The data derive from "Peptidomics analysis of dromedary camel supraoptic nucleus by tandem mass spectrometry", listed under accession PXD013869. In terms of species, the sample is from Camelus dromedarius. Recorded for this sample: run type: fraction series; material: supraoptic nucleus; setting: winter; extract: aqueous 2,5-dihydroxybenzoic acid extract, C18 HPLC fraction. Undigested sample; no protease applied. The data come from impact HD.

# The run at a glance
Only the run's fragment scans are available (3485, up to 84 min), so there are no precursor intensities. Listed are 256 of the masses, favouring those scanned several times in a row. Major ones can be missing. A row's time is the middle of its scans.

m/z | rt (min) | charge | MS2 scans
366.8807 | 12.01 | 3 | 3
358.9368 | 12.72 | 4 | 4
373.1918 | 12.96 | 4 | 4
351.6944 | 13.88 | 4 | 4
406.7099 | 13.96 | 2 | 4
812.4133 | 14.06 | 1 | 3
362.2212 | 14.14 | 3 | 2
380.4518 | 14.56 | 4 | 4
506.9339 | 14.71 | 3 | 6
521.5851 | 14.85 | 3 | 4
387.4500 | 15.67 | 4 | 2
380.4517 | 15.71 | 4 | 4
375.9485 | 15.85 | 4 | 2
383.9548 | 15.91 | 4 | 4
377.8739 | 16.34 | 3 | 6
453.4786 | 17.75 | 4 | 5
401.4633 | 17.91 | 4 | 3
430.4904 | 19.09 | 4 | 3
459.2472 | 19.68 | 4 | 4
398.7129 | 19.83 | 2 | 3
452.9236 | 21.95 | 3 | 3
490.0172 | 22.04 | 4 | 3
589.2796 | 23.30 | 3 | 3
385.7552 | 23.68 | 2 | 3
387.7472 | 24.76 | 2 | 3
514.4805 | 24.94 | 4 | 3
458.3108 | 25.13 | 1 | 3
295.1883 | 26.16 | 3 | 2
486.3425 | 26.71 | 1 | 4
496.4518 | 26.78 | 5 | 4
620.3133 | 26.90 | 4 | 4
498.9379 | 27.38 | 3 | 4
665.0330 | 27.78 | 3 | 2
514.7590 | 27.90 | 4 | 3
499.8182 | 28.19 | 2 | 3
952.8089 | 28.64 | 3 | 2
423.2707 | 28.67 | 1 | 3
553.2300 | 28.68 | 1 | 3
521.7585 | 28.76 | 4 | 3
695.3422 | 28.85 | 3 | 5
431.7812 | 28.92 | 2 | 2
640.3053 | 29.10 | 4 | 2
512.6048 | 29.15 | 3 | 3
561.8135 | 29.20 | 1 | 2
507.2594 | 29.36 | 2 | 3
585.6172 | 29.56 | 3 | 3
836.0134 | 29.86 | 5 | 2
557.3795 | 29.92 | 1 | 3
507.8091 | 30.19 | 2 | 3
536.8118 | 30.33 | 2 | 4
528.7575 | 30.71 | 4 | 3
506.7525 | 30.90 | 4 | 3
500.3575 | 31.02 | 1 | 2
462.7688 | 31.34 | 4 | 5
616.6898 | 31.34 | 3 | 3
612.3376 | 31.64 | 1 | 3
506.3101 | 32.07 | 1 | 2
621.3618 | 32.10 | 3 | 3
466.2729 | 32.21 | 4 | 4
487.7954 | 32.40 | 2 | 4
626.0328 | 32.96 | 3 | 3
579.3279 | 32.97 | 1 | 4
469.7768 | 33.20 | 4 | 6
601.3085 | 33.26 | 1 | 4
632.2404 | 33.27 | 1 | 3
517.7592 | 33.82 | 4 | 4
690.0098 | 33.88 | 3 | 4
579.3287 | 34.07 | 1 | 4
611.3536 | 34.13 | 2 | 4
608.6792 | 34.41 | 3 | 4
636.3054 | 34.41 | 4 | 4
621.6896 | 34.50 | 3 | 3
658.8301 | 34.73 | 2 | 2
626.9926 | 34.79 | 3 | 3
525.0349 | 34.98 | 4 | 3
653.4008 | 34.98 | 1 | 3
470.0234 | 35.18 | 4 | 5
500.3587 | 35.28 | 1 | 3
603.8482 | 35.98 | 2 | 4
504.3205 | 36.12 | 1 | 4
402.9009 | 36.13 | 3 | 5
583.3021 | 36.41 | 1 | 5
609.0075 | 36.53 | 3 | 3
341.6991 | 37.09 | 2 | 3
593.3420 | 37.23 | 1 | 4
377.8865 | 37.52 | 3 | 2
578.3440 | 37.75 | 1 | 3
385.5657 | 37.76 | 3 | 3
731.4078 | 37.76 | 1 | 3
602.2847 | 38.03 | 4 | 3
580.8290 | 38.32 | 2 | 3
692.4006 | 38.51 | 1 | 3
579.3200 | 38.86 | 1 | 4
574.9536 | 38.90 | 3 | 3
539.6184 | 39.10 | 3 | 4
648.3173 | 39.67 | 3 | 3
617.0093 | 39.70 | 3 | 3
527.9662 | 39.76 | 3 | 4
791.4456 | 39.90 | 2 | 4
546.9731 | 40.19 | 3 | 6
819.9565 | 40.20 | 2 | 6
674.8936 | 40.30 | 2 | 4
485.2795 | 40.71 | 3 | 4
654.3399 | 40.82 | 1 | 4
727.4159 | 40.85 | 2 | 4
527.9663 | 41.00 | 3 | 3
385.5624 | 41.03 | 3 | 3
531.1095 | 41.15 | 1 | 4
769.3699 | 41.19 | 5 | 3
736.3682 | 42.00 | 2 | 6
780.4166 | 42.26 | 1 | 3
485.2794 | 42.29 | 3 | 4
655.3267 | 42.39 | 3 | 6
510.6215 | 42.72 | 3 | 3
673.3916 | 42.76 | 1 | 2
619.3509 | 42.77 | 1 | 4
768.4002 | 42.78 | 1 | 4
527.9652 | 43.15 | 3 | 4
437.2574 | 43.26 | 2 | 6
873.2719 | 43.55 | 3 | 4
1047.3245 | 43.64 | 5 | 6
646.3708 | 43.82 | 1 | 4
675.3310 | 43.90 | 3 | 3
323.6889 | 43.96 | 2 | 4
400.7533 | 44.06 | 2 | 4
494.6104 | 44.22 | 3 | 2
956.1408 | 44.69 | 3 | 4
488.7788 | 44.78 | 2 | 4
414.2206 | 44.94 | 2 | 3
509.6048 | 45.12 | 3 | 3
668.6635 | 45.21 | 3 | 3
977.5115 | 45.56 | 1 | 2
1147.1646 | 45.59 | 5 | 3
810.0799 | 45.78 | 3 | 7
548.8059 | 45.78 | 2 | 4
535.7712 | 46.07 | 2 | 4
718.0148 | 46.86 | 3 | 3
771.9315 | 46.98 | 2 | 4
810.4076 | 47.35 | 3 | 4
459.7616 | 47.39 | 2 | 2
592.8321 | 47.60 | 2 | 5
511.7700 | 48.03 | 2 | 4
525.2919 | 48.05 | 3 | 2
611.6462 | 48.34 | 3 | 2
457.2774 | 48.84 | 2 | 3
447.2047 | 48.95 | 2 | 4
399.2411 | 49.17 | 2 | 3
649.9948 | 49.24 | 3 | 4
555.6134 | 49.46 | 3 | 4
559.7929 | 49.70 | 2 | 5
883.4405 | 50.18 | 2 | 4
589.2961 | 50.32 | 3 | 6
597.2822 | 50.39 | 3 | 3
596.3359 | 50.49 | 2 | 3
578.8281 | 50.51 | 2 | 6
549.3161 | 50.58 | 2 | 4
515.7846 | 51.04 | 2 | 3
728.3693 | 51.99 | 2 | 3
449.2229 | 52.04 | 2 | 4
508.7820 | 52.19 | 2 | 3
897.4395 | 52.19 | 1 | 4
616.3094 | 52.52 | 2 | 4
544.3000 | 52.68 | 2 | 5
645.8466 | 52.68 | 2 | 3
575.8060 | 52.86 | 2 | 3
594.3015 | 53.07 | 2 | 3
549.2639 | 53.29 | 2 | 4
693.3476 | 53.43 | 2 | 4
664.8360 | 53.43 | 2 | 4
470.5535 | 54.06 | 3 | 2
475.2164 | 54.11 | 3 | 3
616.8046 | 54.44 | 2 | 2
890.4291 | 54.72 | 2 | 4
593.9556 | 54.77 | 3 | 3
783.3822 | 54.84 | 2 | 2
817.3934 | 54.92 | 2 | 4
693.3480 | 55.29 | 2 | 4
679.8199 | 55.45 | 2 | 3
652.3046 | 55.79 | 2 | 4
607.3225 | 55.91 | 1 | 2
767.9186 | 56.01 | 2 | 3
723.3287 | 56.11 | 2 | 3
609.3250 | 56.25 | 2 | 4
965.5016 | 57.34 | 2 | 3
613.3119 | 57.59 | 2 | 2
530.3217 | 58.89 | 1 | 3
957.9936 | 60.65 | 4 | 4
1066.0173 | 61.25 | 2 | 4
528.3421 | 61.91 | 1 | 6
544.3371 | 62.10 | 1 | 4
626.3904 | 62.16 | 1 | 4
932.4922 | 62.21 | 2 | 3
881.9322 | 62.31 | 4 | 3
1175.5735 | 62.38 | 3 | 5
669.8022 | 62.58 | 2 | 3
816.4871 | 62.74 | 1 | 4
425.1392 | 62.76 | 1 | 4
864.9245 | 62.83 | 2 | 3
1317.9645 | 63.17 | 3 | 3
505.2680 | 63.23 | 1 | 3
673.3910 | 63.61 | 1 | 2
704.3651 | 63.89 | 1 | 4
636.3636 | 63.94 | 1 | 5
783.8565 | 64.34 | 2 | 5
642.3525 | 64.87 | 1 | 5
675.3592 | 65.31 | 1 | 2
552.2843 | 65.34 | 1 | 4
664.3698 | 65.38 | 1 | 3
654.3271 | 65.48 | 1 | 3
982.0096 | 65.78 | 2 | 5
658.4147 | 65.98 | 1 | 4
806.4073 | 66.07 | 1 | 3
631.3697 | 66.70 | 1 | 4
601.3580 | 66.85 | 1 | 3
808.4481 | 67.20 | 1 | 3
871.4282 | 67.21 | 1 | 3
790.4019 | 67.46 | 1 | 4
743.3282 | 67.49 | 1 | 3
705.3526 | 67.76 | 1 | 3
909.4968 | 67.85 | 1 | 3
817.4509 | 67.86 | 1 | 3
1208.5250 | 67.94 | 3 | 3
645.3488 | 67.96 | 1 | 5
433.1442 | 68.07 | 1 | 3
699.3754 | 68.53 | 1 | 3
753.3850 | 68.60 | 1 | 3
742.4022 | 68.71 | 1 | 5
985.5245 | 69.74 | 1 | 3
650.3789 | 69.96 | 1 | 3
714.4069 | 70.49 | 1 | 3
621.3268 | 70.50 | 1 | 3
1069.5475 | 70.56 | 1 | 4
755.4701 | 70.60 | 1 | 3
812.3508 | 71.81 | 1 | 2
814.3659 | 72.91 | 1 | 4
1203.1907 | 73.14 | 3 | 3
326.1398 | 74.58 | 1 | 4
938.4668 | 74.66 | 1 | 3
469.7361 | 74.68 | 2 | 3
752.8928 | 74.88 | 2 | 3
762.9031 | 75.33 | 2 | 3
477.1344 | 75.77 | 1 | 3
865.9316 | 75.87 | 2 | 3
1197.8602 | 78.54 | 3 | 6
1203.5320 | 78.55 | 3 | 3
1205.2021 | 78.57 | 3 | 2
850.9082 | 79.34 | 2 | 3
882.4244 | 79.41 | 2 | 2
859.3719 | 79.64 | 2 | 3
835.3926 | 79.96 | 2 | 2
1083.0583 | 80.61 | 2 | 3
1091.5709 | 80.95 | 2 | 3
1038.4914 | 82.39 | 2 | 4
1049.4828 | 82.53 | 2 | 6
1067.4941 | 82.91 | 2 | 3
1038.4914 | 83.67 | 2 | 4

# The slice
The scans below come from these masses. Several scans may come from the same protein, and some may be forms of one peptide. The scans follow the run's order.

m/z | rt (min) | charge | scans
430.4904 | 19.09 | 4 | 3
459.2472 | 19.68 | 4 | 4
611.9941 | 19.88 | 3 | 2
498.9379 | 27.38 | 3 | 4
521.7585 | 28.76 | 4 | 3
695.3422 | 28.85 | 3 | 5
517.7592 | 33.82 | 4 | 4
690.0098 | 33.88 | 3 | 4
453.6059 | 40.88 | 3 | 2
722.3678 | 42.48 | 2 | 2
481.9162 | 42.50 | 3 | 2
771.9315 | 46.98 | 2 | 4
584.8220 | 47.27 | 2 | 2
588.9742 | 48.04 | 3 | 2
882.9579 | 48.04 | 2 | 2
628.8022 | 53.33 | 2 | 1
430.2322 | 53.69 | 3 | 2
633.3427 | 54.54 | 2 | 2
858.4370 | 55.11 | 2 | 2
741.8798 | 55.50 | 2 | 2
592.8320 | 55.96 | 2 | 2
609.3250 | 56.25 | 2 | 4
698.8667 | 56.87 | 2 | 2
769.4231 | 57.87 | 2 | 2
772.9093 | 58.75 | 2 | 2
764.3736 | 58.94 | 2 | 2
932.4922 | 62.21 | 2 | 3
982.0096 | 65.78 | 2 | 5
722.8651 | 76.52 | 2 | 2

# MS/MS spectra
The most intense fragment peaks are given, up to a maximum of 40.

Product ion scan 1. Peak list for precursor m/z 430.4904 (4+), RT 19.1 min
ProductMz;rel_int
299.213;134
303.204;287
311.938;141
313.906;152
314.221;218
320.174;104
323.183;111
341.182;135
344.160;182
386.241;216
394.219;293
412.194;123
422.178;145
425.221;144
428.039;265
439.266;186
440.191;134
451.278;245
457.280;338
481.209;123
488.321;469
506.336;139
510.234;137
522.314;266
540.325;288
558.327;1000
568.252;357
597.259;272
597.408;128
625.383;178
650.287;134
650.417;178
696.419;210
Peak annotations: y3 +KVG 303.204 | y5 +GK 488.321 | y6 +H 625.383 | y7 +A 696.419 | b5 510.234 | b7-18 650.287 | internal-GKK 314.221 | internal-HGK 323.183 | internal-GSAQ 344.160 | internal-KAHG 394.219 | internal-HGKK 451.278
Call: DLSHGSAQVKAHGKKVG - 90%
Source protein: Hemoglobin subunit alpha (HBA, P63106) (or a close relative)

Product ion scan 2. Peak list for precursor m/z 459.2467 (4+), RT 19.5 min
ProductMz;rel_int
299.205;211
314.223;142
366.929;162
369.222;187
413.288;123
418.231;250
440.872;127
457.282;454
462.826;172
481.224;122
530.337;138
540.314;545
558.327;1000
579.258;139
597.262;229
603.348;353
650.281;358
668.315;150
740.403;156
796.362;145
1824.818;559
Relative to scan 1, the neutral mass is about 115.03 Da heavier. Shifted by that mass: scan 1's y3 to 418.231 (y4 here), y5 to 603.348 (y6 here), y6 to 740.403 (y7 here).
Peak annotations: y4 418.231 | y6 +GK 603.348 | y7 +H 740.403 | b6 597.262 | b8 +AQ 796.362 | b6-18 579.258 | internal-GKKV 413.288
Call: DLSHGSAQVKAHGKKVGD - 90%
Source protein: Hemoglobin subunit alpha (HBA, P63106) (or a close relative)

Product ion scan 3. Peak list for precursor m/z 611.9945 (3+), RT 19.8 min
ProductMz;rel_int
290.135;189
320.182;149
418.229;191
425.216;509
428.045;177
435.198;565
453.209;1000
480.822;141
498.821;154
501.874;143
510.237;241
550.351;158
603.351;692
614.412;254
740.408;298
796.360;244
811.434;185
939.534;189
The same neutral mass as scan 2, at another charge and at about the same time. Recurring here: scan 2's b8, y4, y6 and y7.
Peak annotations: y3 +VGD 290.135 | y4 +K 418.229 | y6 +GK 603.351 | y7 +H 740.408 | y8 +A 811.434 | y9 +K 939.534 | b4 453.209 | b5 +G 510.237 | b8 +SAQ 796.360 | b4-18 435.198 | a4 425.216
Call: DLSHGSAQVKAHGKKVGD - 99%
Source protein: Hemoglobin subunit alpha (HBA, P63106) (or a close relative)

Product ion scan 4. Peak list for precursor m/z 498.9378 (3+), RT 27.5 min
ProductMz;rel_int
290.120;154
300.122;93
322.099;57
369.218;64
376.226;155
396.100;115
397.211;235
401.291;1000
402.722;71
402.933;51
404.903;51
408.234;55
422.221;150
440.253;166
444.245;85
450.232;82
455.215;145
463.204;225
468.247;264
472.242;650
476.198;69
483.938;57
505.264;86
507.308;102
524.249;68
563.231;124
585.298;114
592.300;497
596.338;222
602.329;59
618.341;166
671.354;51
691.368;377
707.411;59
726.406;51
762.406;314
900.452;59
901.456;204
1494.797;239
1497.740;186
Peak annotations: y4 376.226 | y5 +E 505.264 | y6 +S 592.300 | y7 +V 691.368 | y8 +A 762.406 | y9(2+) +H 450.232 | b4 397.211 | b5 +A 468.247 | b6 +K 596.338 | b8(2+) +HA 402.722 | a4 369.218 | a5 440.253 | p 1494.797
Call: PGELAKHAVSEGTKA - 99%
Source protein: Histone H4 (Cadr_000022244, A0A5N4CT25)

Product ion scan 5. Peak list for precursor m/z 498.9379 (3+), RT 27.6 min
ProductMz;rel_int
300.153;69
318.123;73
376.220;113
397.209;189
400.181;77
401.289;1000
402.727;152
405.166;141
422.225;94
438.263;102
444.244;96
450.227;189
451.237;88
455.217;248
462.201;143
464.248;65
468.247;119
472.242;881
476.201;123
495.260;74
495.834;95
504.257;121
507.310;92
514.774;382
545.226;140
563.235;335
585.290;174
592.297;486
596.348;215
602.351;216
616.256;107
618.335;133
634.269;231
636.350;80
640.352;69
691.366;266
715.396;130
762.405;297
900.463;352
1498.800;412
The same precursor as scan 4 and at about the same time. The peaks in common include scan 4's b5, b6, b8(2+), y4, y6, y7, y8 and y9(2+).
Peak annotations: y4 376.220 | y6 +SE 592.297 | y7 +V 691.366 | y8 +A 762.405 | y9(2+) +H 450.227 | b4 397.209 | b5 +A 468.247 | b6 +K 596.348 | b8(2+) +HA 402.727 | b7-18 715.396
Call: PGELAKHAVSEGTKA - 99%
Source protein: Histone H4 (Cadr_000022244, A0A5N4CT25)

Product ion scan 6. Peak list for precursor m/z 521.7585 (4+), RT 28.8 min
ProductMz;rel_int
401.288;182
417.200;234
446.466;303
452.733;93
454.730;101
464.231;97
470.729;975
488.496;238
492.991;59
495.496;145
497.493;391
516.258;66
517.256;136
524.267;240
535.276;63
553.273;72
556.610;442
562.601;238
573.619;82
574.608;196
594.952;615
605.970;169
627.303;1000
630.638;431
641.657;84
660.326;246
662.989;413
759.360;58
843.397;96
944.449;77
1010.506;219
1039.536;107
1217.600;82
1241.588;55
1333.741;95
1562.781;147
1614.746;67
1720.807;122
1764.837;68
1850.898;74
Peak annotations: y4 417.200 | y15(3+) 574.608 | y17(3+) +PA 630.638 | y18(3+) +P 662.989 | y18(4+) 497.493 | b15(3+) 556.610 | b17(3+) +PD 627.303 | b18(3+) +V 660.326 | y11-17 1217.600 | p-18(4+) 517.256
Call: PPPAPM[+15.9949]QDRSPSPRHPDVS - 80%
Source protein: Microtubule-associated protein 1B (Cadr_000004268, A0A5N4EDJ0), if the peptide is right

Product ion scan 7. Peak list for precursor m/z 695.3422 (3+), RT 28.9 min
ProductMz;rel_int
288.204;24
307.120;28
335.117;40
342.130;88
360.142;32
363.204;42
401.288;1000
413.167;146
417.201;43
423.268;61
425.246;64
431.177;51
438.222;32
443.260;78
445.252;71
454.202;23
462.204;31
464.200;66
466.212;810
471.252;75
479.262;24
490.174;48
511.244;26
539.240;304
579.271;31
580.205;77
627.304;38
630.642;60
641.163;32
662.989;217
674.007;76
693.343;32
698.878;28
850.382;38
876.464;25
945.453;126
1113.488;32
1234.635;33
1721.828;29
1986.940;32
Peak annotations: y4 417.201 | y11 1234.635 | y15 1721.828 | y17(2+) +PA 945.453 | y17(3+) 630.642 | y18 +P 1986.940 | y18(3+) 662.989 | b4 363.204 | b8 850.382 | y6-17 693.343 | p-64(3+) 674.007
Call: PPPAPM[+15.9949]QDRSPSPRHPDVS - 90%
Source protein: Microtubule-associated protein 1B (Cadr_000004268, A0A5N4EDJ0)

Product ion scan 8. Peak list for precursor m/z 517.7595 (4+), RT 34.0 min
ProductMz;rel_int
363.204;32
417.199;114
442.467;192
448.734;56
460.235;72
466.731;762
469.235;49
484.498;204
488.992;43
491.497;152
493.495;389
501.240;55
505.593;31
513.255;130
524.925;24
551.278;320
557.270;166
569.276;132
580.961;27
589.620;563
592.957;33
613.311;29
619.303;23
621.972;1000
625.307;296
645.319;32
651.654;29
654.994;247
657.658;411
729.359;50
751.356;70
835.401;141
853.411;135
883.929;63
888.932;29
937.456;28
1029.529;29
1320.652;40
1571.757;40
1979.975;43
Compared with scan 7, this peptide measures about 16.00 Da lighter. Recurring here: scan 7's b4 and y4. Moved by the same mass, divided by the ion's charge: that scan's y17(2+) to 937.456, y17(3+) to 625.307, y18(3+) to 657.658.
Peak annotations: y4 417.199 | y15(2+) 853.411 | y15(3+) 569.276 | y16(2+) +A 888.932 | y16(3+) 592.957 | y17(2+) +P 937.456 | y17(3+) 625.307 | y17(4+) 469.235 | y18(3+) +P 657.658 | y18(4+) 493.495 | b4 363.204 | b14(3+) 505.593 | b15(3+) +H 551.278 | b17(3+) +PD 621.972 | b18(3+) +V 654.994 | p-18(4+) 513.255
Call: PPPAPMQDRSPSPRHPDVS - 90%
Source protein: Microtubule-associated protein 1B (Cadr_000004268, A0A5N4EDJ0)

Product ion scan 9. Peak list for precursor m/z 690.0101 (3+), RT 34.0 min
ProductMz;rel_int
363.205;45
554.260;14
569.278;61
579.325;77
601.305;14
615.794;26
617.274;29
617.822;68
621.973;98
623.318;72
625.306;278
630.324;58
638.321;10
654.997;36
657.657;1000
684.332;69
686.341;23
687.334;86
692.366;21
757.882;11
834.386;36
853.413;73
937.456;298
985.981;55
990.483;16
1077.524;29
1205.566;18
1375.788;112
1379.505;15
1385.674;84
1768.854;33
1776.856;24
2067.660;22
The same neutral mass as scan 8, at another charge and at about the same time. The peaks in common include scan 8's b4, y15(2+), y17(2+), y17(3+) and y18(3+).
Peak annotations: y5 554.260 | y11(2+) 617.822 | y15(2+) 853.413 | y16 +A 1776.856 | y17(2+) +P 937.456 | y17(3+) 625.306 | y18(2+) +P 985.981 | y18(3+) 657.657 | b4 363.205 | b8 834.386 | b9 +R 990.483 | b10 +S 1077.524 | b14(2+) 757.882 | p-17(3+) 684.332
Call: PPPAPMQDRSPSPRHPDVS - 90%
Source protein: Microtubule-associated protein 1B (Cadr_000004268, A0A5N4EDJ0)

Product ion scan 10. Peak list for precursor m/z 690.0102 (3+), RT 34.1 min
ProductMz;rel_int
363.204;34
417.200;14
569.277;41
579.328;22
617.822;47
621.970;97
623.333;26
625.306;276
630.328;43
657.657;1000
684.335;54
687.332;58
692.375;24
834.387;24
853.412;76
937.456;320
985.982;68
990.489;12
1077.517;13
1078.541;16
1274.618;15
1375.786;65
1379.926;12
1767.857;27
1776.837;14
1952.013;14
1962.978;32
Same neutral mass as scan 8, in a different charge state and at about the same time. The peaks in common include that scan's b4, y4, y15(2+), y17(2+), y17(3+) and y18(3+).
Peak annotations: y4 417.200 | y10 1078.541 | y11(2+) +R 617.822 | y15(2+) 853.412 | y16 +A 1776.837 | y17(2+) +P 937.456 | y17(3+) 625.306 | y18(2+) +P 985.982 | y18(3+) 657.657 | b4 363.204 | b8 834.387 | b9 +R 990.489 | b10 +S 1077.517 | b18 1962.978 | p-17(3+) 684.335
Call: PPPAPMQDRSPSPRHPDVS - 99%
Source protein: Microtubule-associated protein 1B (Cadr_000004268, A0A5N4EDJ0)

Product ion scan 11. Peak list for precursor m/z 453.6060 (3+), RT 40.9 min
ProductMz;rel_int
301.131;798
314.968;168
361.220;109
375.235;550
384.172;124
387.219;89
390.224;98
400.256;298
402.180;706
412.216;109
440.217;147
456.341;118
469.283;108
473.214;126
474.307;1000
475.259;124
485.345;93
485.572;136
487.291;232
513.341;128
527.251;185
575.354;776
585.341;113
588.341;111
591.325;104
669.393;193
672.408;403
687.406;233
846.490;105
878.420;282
Peak annotations: y3 +SRL 375.235 | y4 +V 474.307 | y5 +T 575.354 | y6 +P 672.408 | b4 400.256 | b5 +I 513.341 | b7 +SS 687.406 | b7-18 669.393 | a5 485.345
Call: VTKAISSPTVSRL - 98%
Source protein: Tubulin polymerization-promoting protein (Cadr_000003860, A0A5N4EBN2)

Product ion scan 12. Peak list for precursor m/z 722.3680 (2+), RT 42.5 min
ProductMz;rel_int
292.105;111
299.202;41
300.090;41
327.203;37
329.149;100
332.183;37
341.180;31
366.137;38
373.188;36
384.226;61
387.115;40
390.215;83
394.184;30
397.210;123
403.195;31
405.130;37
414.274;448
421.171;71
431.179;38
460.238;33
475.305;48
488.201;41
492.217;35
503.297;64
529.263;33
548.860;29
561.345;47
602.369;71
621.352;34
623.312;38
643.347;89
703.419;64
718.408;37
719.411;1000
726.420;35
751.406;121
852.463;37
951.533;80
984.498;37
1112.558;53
Peak annotations: y3 +EAL 332.183 | y5 +GA 460.238 | y6 +Y 623.312 | b3 +GKI 299.202 | b7 621.352 | b10 +AEY 984.498 | b12 +GA 1112.558
Call: GKIGGHAAEYGAEAL - 90%
Source protein: Hemoglobin subunit alpha (HBA, P63106) (or a close relative)

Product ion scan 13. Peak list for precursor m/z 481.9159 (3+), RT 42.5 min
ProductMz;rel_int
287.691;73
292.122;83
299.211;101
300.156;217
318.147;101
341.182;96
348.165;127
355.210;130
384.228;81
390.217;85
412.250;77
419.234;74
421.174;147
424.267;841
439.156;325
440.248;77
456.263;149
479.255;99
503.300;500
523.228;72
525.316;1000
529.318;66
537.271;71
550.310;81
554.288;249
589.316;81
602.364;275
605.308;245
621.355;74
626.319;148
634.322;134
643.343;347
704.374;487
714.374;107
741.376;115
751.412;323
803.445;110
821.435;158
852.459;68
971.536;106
Peak annotations: b3 +GKI 299.211 | b6 +GGH 550.310 | b7 +A 621.355 | b9 +AE 821.435
Call: GKIGGHAAEYGAEAL - 90%
Source protein: Hemoglobin subunit alpha (HBA, P63106) (or a close relative)

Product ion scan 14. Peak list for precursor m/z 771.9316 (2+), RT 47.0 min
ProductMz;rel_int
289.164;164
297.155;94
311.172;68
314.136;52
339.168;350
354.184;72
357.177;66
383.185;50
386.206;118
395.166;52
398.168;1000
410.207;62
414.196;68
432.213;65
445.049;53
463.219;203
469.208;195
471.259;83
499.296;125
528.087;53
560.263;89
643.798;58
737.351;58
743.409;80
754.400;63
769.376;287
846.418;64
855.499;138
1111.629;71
Peak annotations: y4 432.213 | y5 +Q 560.263 | b4 386.206 | b5 +L 499.296 | b8 +KDL 855.499 | b10 +KQ 1111.629 | y4-18 414.196 | b3-18 311.172
Call: [+42.0106]-ASKGLKDLKQQVEG - 90%
Source protein: Adipogenesis regulatory factor (Cadr_000009002, A0A5N4DJ89)

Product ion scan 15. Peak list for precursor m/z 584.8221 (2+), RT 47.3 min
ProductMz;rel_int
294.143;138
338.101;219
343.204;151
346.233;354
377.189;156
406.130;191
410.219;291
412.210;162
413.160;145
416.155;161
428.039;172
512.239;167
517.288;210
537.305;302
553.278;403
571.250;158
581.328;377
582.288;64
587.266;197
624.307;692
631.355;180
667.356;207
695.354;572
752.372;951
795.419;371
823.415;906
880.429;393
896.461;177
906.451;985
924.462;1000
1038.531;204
Peak annotations: y3 +TIL 346.233 | b5 553.278 | b7 +AA 695.354 | b8 +G 752.372 | b9 +A 823.415 | b9(2+) 412.210 | b10 +T 924.462 | b10-18 906.451 | a7 667.356 | a9 795.419 | a10 896.461
Call: PRSPDAAGATIL - 99%
Source protein: Glutathione hydrolase (Cadr_000021231, A0A5N4CUI9)

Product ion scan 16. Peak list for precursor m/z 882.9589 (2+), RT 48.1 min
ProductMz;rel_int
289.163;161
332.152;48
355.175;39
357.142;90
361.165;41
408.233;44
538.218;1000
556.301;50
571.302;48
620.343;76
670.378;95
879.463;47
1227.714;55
Peak annotations: y5 538.218 | b5 571.302 | b6 +V 670.378 | b11 1227.714 | internal-PGSD 357.142
Call: ALKEEVTKSIQPGSDY - 60%
Source protein: Microtubule-associated protein (Cadr_000007145, A0A5N4E6K7), if the peptide is right

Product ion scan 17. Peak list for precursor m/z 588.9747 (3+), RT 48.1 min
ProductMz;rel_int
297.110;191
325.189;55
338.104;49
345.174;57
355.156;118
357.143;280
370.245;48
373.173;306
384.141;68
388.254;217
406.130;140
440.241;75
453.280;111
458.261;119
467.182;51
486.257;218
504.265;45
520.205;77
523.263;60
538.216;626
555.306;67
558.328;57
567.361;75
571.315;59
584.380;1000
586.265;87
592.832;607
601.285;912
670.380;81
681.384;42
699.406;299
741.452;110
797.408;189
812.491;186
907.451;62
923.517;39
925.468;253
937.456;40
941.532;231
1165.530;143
Peak annotations: y2 +DY 297.110 | y3 +S 384.141 | y5 +PG 538.216 | b5 571.315 | b6 +V 670.380 | y5-18 520.205
Call: ALKEEVTKSIQPGSDY - 90%
Source protein: Microtubule-associated protein (Cadr_000007145, A0A5N4E6K7)

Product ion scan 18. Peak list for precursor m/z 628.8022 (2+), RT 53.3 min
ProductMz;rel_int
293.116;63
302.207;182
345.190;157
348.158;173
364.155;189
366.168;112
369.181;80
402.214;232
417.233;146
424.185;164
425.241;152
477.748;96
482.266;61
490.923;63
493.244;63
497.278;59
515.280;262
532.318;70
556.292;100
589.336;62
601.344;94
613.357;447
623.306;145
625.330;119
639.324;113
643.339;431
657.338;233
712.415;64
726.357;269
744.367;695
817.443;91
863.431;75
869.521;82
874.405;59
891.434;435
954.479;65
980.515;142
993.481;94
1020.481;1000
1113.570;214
Peak annotations: y3 +EFA 366.168 | b3 +TSR 345.190 | b4 +G 402.214 | b6 +PG 556.292 | b7 +T 657.338 | b8 +S 744.367 | b9 +F 891.434 | b10 +E 1020.481 | y3-18 348.158 | b7-18 639.324 | b8-18 726.357 | b9-17 874.405 | internal-SFE 364.155
Call: TSRGPGTSFEFA - 99%
Source protein: Parkinson disease protein 7 homolog (Cadr_000013169, A0A5N4DDL3)

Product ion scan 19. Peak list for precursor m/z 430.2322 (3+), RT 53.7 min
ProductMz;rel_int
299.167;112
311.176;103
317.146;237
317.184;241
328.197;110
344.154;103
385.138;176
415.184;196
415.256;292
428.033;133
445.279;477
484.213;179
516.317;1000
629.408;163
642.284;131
Peak annotations: y3 +QGL 317.184 | y4 +K 445.279 | y5 +A 516.317 | y6 +L 629.408 | b4 415.184 | internal-AKQ 328.197
Call: ADEVSASLAKQGL - 90%
Source protein: Microtubule-associated protein (Cadr_000019613, A0A5N4D0Z7)

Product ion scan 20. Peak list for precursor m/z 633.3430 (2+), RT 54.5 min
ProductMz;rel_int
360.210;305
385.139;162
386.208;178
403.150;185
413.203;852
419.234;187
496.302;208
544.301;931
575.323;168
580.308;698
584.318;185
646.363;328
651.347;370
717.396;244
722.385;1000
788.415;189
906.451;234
Peak annotations: y3 +IDL 360.210 | y5 +PS 544.301 | b6 580.308 | b7 +A 651.347 | b8 +A 722.385 | b10 +PS 906.451 | internal-PSID 413.203
Call: AAPKPDAAPSIDL - 90%
Source protein: Clathrin coat assembly protein AP180 (Cadr_000009975, A0A5N4DX53)

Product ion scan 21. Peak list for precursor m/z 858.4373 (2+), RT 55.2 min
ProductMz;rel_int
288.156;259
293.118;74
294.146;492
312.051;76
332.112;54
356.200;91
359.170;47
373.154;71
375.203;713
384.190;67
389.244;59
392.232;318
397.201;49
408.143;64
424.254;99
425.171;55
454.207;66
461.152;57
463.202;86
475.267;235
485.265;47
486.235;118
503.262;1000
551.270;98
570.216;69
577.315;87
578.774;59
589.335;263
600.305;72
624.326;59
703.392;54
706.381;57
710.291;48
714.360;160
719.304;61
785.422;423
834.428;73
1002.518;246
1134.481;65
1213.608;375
Peak annotations: y3 +EKL 389.244 | y5 +TS 577.315 | y8 +GAE 834.428 | y10 +PA 1002.518 | y12 +PN 1213.608 | b3 +FLN 375.203 | b4 +Q 503.262 | b5 +P 600.305 | b6 +N 714.360 | b4-17 486.235 | a4 475.267 | internal-NQPN 454.207
Call: FLNQPNPAGAETSEKL - 90%
Source protein: Secretogranin-1 (Cadr_000021421, A0A5N4CV86)

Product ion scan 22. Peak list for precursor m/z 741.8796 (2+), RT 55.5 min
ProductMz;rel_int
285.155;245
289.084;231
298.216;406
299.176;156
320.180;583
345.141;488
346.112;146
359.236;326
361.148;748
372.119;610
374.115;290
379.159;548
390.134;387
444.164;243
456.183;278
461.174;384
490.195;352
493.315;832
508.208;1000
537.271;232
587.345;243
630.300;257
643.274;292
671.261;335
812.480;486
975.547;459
Peak annotations: y3 +TSL 320.180 | y6 +PAV 587.345 | y8 +PK 812.480 | y9 +Y 975.547 | b3 +YSQ 379.159 | b4 +E 508.208 | b5 +Y 671.261 | b3-18 361.148 | b4-18 490.195 | internal-SQE 345.141
Call: YSQEYPKPAVTSL - 90%
Source protein: Microtubule-associated protein 1B (Cadr_000004268, A0A5N4EDJ0)

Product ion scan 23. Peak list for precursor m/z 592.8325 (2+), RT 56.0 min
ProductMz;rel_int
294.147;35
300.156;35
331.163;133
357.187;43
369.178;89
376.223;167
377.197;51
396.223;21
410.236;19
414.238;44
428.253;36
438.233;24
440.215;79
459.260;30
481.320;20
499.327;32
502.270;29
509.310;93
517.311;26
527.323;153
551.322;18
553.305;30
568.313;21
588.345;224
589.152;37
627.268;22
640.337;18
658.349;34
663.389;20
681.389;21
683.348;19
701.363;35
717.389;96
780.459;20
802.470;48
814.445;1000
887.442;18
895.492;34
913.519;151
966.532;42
Peak annotations: y7 658.349 | b4 414.238 | b5 +L 527.323 | b7 +PG 681.389 | b8 +V 780.459 | b9 +D 895.492 | b10 +A 966.532 | y7-18 640.337 | b4-18 396.223 | b5-18 509.310 | b7-18 663.389 | a5 499.327
Call: EGKVLPGVDALS - 98%
Source protein: Phosphoglycerate kinase (Cadr_000003108, A0A5N4C286)

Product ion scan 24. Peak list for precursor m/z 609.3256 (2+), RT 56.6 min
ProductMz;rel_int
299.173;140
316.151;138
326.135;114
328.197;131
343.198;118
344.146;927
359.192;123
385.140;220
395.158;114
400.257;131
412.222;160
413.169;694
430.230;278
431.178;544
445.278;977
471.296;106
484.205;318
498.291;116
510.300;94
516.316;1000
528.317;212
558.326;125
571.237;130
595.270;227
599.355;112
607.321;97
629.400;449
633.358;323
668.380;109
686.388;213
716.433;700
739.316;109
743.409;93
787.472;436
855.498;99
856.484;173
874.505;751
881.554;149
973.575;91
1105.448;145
Against scan 19, this peptide measures about 71.04 Da lighter. Shared peaks include scan 19's y4, y5 and y6. Moved by the same mass: that scan's b4 to 344.146 (b3 here).
Peak annotations: y4 445.278 | y5 +A 516.316 | y6 +L 629.400 | y7 +S 716.433 | y8 +A 787.472 | y9 +S 874.505 | y10 +V 973.575 | b3 +DEV 344.146 | b4 +S 431.178 | y3-18 299.173 | y9-18 856.484 | b3-18 326.135 | b4-18 413.169 | b5-18 484.205 | b6-18 571.237 | a3 316.151 | internal-AKQ 328.197 | internal-ASLA 343.198 | internal-SASL 359.192 | internal-SLAK 400.257
Call: DEVSASLAKQGL - 99%
Source protein: Microtubule-associated protein (Cadr_000019613, A0A5N4D0Z7)

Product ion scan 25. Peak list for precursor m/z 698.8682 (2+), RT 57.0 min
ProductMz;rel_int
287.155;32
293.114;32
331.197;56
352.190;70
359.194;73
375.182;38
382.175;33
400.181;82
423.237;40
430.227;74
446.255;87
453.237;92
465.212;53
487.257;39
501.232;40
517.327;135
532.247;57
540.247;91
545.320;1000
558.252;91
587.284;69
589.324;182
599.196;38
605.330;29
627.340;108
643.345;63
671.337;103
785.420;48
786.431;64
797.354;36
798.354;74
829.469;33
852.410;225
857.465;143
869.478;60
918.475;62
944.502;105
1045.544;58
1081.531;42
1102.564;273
Peak annotations: y3 +GIY 352.190 | y4 +T 453.237 | y9 852.410 | b4 446.255 | b5 +V 545.320 | b8 +PSG 786.431 | b9 +A 857.465 | b10 +S 944.502 | b11 +T 1045.544 | b12 +G 1102.564 | b2-17 287.155 | a5 517.327 | a9 829.469 | internal-STGI 359.194 | internal-PSGAS 400.181 | internal-PSGAST 501.232
Call: FRAAVPSGASTGIY - 99%
Source protein: Enolase (Cadr_000013178, A0A5N4DC45)

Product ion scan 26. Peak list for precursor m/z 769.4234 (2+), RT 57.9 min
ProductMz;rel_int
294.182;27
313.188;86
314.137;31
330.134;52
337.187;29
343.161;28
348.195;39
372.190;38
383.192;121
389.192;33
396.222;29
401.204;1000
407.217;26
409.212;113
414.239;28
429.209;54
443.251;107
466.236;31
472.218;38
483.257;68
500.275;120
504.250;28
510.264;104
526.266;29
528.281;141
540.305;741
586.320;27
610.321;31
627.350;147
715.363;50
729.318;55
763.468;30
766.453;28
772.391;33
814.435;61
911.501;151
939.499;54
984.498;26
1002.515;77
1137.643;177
Peak annotations: y4 401.204 | y5 +V 500.275 | y9 911.501 | b3 +VVN 313.188 | b4 +T 414.239 | b5 +N 528.281 | b6 +V 627.350 | b11 1137.643 | y4-18 383.192 | b4-18 396.222 | b6-17 610.321 | internal-VNTN 429.209
Call: VVNTNVPRASVPDGL - 99%
Source protein: Macrophage migration inhibitory factor (Cadr_000028313, A0A5N4C8Q5)

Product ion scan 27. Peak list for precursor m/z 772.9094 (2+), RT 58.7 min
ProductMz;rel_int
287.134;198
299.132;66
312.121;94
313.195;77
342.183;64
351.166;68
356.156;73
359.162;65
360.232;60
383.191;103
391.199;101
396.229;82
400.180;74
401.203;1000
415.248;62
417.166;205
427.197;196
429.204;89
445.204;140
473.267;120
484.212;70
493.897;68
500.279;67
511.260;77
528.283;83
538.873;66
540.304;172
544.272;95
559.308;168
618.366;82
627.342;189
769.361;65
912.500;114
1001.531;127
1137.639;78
Peak annotations: y4 473.267 | y7(2+) +RTV 415.248 | y9 +DG 1001.531 | b3 +SAQ 287.134 | b5 +SA 445.204 | b6 +V 544.272 | b4-18 356.156 | b5-18 427.197
Call: SAQSAVDGRTVNLNL - 90%
Source protein: Rho-related GTP-binding protein RhoG (Cadr_000015180, A0A5N4DPA4)

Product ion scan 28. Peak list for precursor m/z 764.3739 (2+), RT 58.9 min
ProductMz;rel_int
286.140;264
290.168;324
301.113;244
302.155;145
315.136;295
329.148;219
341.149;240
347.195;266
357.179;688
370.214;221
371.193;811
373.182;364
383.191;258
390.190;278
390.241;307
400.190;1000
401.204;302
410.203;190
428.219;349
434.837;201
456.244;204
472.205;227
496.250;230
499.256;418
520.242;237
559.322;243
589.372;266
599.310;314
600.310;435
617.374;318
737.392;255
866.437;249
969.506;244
Peak annotations: none made
Call: no reliable match

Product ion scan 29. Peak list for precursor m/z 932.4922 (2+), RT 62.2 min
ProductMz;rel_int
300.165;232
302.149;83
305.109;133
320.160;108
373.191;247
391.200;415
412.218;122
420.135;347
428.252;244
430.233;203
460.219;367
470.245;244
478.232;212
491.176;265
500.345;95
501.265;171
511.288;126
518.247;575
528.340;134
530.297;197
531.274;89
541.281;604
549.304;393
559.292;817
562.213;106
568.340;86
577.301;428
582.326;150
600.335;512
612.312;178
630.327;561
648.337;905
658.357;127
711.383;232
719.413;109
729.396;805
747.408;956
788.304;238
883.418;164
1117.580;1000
Peak annotations: y5 518.247 | y11 1117.580 | y11(2+) 559.292 | b3 +FAT 320.160 | b4 +A 391.200 | b5 +S 478.232 | b6 +V 577.301 | b7 +A 648.337 | b8 +V 747.408 | b3-18 302.149 | b4-18 373.191 | b5-18 460.219 | b7-18 630.327 | b8-18 729.396 | a6 549.304 | a8 719.413 | internal-PVSTSK 600.335
Call: FATASVAVPVSTSKPSSDL - 90%
Source protein: Clathrin coat assembly protein AP180 (Cadr_000009975, A0A5N4DX53)

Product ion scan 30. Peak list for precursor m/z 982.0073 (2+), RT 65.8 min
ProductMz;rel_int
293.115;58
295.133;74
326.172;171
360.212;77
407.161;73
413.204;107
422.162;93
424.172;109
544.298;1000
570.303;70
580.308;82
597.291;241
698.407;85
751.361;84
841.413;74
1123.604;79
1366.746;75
Peak annotations: y3 +IDL 360.212 | y5 +PS 544.298 | y11 1123.604 | y14 +TAA 1366.746 | b6 597.291 | b8-18 751.361 | internal-PEV 326.172 | internal-PSID 413.204 | internal-PKPDAA 580.308
Call: EAAPEVTAAPKPDAAPSIDL - 60%
Source protein: Clathrin coat assembly protein AP180 (Cadr_000009975, A0A5N4DX53), if the peptide is right

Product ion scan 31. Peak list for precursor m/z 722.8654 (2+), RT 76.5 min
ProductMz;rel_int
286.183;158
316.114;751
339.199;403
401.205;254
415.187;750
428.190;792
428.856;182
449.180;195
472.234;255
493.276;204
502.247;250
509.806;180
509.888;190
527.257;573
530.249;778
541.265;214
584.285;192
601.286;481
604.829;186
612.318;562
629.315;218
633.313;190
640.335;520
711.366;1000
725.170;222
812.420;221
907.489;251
Peak annotations: y6 633.313 | b6 640.335 | b7 +A 711.366 | b8 +T 812.420 | b9-18 907.489 | internal-ADE 316.114 | internal-TLAD 401.205 | internal-ADEV 415.187
Call: VDSPQLATLADEVS - 90%
Source protein: Microtubule-associated protein (Cadr_000019613, A0A5N4D0Z7)

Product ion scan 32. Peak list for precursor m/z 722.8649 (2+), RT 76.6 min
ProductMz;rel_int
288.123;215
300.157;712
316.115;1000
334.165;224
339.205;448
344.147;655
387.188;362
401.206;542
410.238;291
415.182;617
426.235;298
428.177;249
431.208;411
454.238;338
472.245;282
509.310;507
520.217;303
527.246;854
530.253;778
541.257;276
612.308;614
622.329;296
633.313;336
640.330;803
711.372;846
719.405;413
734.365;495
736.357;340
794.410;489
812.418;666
The same precursor as scan 31 and at about the same time. Recurring here: that scan's b6, b7, b8 and y6.
Peak annotations: y3 +EVS 334.165 | y5 +AD 520.217 | y6 +L 633.313 | y7 +T 734.365 | b5 527.246 | b6 +L 640.330 | b7 +A 711.372 | b8 +T 812.418 | b6-18 622.329 | b8-18 794.410 | internal-LAD 300.157 | internal-ADE 316.115 | internal-PQL 339.205 | internal-DEV 344.147 | internal-TLAD 401.206 | internal-ADEV 415.182 | internal-SPQL 426.235 | internal-DSPQ 428.177
Call: VDSPQLATLADEVS - 90%
Source protein: Microtubule-associated protein (Cadr_000019613, A0A5N4D0Z7)

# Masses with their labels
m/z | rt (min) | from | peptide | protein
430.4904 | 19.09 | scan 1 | DLSHGSAQVKAHGKKVG | HBA (or a close relative)
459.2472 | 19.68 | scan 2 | DLSHGSAQVKAHGKKVGD | HBA (or a close relative)
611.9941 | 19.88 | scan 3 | DLSHGSAQVKAHGKKVGD | HBA (or a close relative)
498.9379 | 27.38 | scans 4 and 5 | PGELAKHAVSEGTKA | Histone H4 (A0A5N4CT25)
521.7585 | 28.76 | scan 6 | PPPAPM[+15.9949]QDRSPSPRHPDVS (uncertain) | Microtubule-associated protein 1B (A0A5N4EDJ0), if the peptide is right
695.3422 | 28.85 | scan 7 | PPPAPM[+15.9949]QDRSPSPRHPDVS | Microtubule-associated protein 1B (A0A5N4EDJ0)
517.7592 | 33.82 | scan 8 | PPPAPMQDRSPSPRHPDVS | Microtubule-associated protein 1B (A0A5N4EDJ0)
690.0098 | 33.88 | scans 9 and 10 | PPPAPMQDRSPSPRHPDVS | Microtubule-associated protein 1B (A0A5N4EDJ0)
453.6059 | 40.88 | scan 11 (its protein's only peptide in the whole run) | VTKAISSPTVSRL | Tubulin polymerization-promoting protein (A0A5N4EBN2) (rests on one peptide)
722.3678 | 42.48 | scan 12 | GKIGGHAAEYGAEAL | HBA (or a close relative)
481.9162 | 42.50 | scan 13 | GKIGGHAAEYGAEAL | HBA (or a close relative)
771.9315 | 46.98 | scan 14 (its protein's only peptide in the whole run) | [+42.0106]-ASKGLKDLKQQVEG | Adipogenesis regulatory factor (A0A5N4DJ89) (rests on one peptide)
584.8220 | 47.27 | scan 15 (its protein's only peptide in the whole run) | PRSPDAAGATIL | Glutathione hydrolase (A0A5N4CUI9) (rests on one peptide)
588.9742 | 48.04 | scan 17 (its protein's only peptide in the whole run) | ALKEEVTKSIQPGSDY | Microtubule-associated protein (A0A5N4E6K7) (rests on one peptide)
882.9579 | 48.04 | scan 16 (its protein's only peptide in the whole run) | ALKEEVTKSIQPGSDY (uncertain) | Microtubule-associated protein (A0A5N4E6K7), if the peptide is right (rests on one peptide)
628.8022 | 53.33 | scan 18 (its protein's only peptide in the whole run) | TSRGPGTSFEFA | Parkinson disease protein 7 homolog (A0A5N4DDL3) (rests on one peptide)
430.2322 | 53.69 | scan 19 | ADEVSASLAKQGL | Microtubule-associated protein (A0A5N4D0Z7)
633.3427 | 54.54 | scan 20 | AAPKPDAAPSIDL | Clathrin coat assembly protein AP180 (A0A5N4DX53)
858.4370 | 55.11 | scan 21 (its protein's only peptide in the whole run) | FLNQPNPAGAETSEKL | Secretogranin-1 (A0A5N4CV86) (rests on one peptide)
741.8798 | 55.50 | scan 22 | YSQEYPKPAVTSL | Microtubule-associated protein 1B (A0A5N4EDJ0)
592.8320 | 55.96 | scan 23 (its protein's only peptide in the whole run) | EGKVLPGVDALS | Phosphoglycerate kinase (A0A5N4C286) (rests on one peptide)
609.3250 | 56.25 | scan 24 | DEVSASLAKQGL | Microtubule-associated protein (A0A5N4D0Z7)
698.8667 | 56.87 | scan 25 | FRAAVPSGASTGIY | Enolase (A0A5N4DC45)
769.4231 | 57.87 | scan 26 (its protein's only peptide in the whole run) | VVNTNVPRASVPDGL | Macrophage migration inhibitory factor (A0A5N4C8Q5) (rests on one peptide)
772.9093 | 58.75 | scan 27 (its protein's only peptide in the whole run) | SAQSAVDGRTVNLNL | Rho-related GTP-binding protein RhoG (A0A5N4DPA4) (rests on one peptide)
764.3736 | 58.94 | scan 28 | unlabelled | -
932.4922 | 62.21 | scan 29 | FATASVAVPVSTSKPSSDL | Clathrin coat assembly protein AP180 (A0A5N4DX53)
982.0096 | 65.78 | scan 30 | EAAPEVTAAPKPDAAPSIDL (uncertain) | Clathrin coat assembly protein AP180 (A0A5N4DX53), if the peptide is right
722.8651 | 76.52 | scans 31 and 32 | VDSPQLATLADEVS | Microtubule-associated protein (A0A5N4D0Z7)

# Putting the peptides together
- Scans 1, 2, 3, 12 and 13: 3 peptides of Hemoglobin subunit alpha (HBA, P63106). These scans cover residues 15-29 and 47-64 of its 141 residues.
- Scans 7, 8, 9, 10 and 22: 2 peptides of Microtubule-associated protein 1B (Cadr_000004268, A0A5N4EDJ0). These scans cover residues 1115-1127 and 2146-2164 of its 2414 residues. Scan 6 may belong here too.
- Scans 19, 24, 31 and 32: 3 peptides of Microtubule-associated protein (Cadr_000019613, A0A5N4D0Z7). These scans cover residues 856-877 of its 877 residues.
- Scans 20 and 29: 2 peptides of Clathrin coat assembly protein AP180 (Cadr_000009975, A0A5N4DX53). These scans cover residues 243-261 and 363-375 of its 537 residues. Scan 30 may belong here too.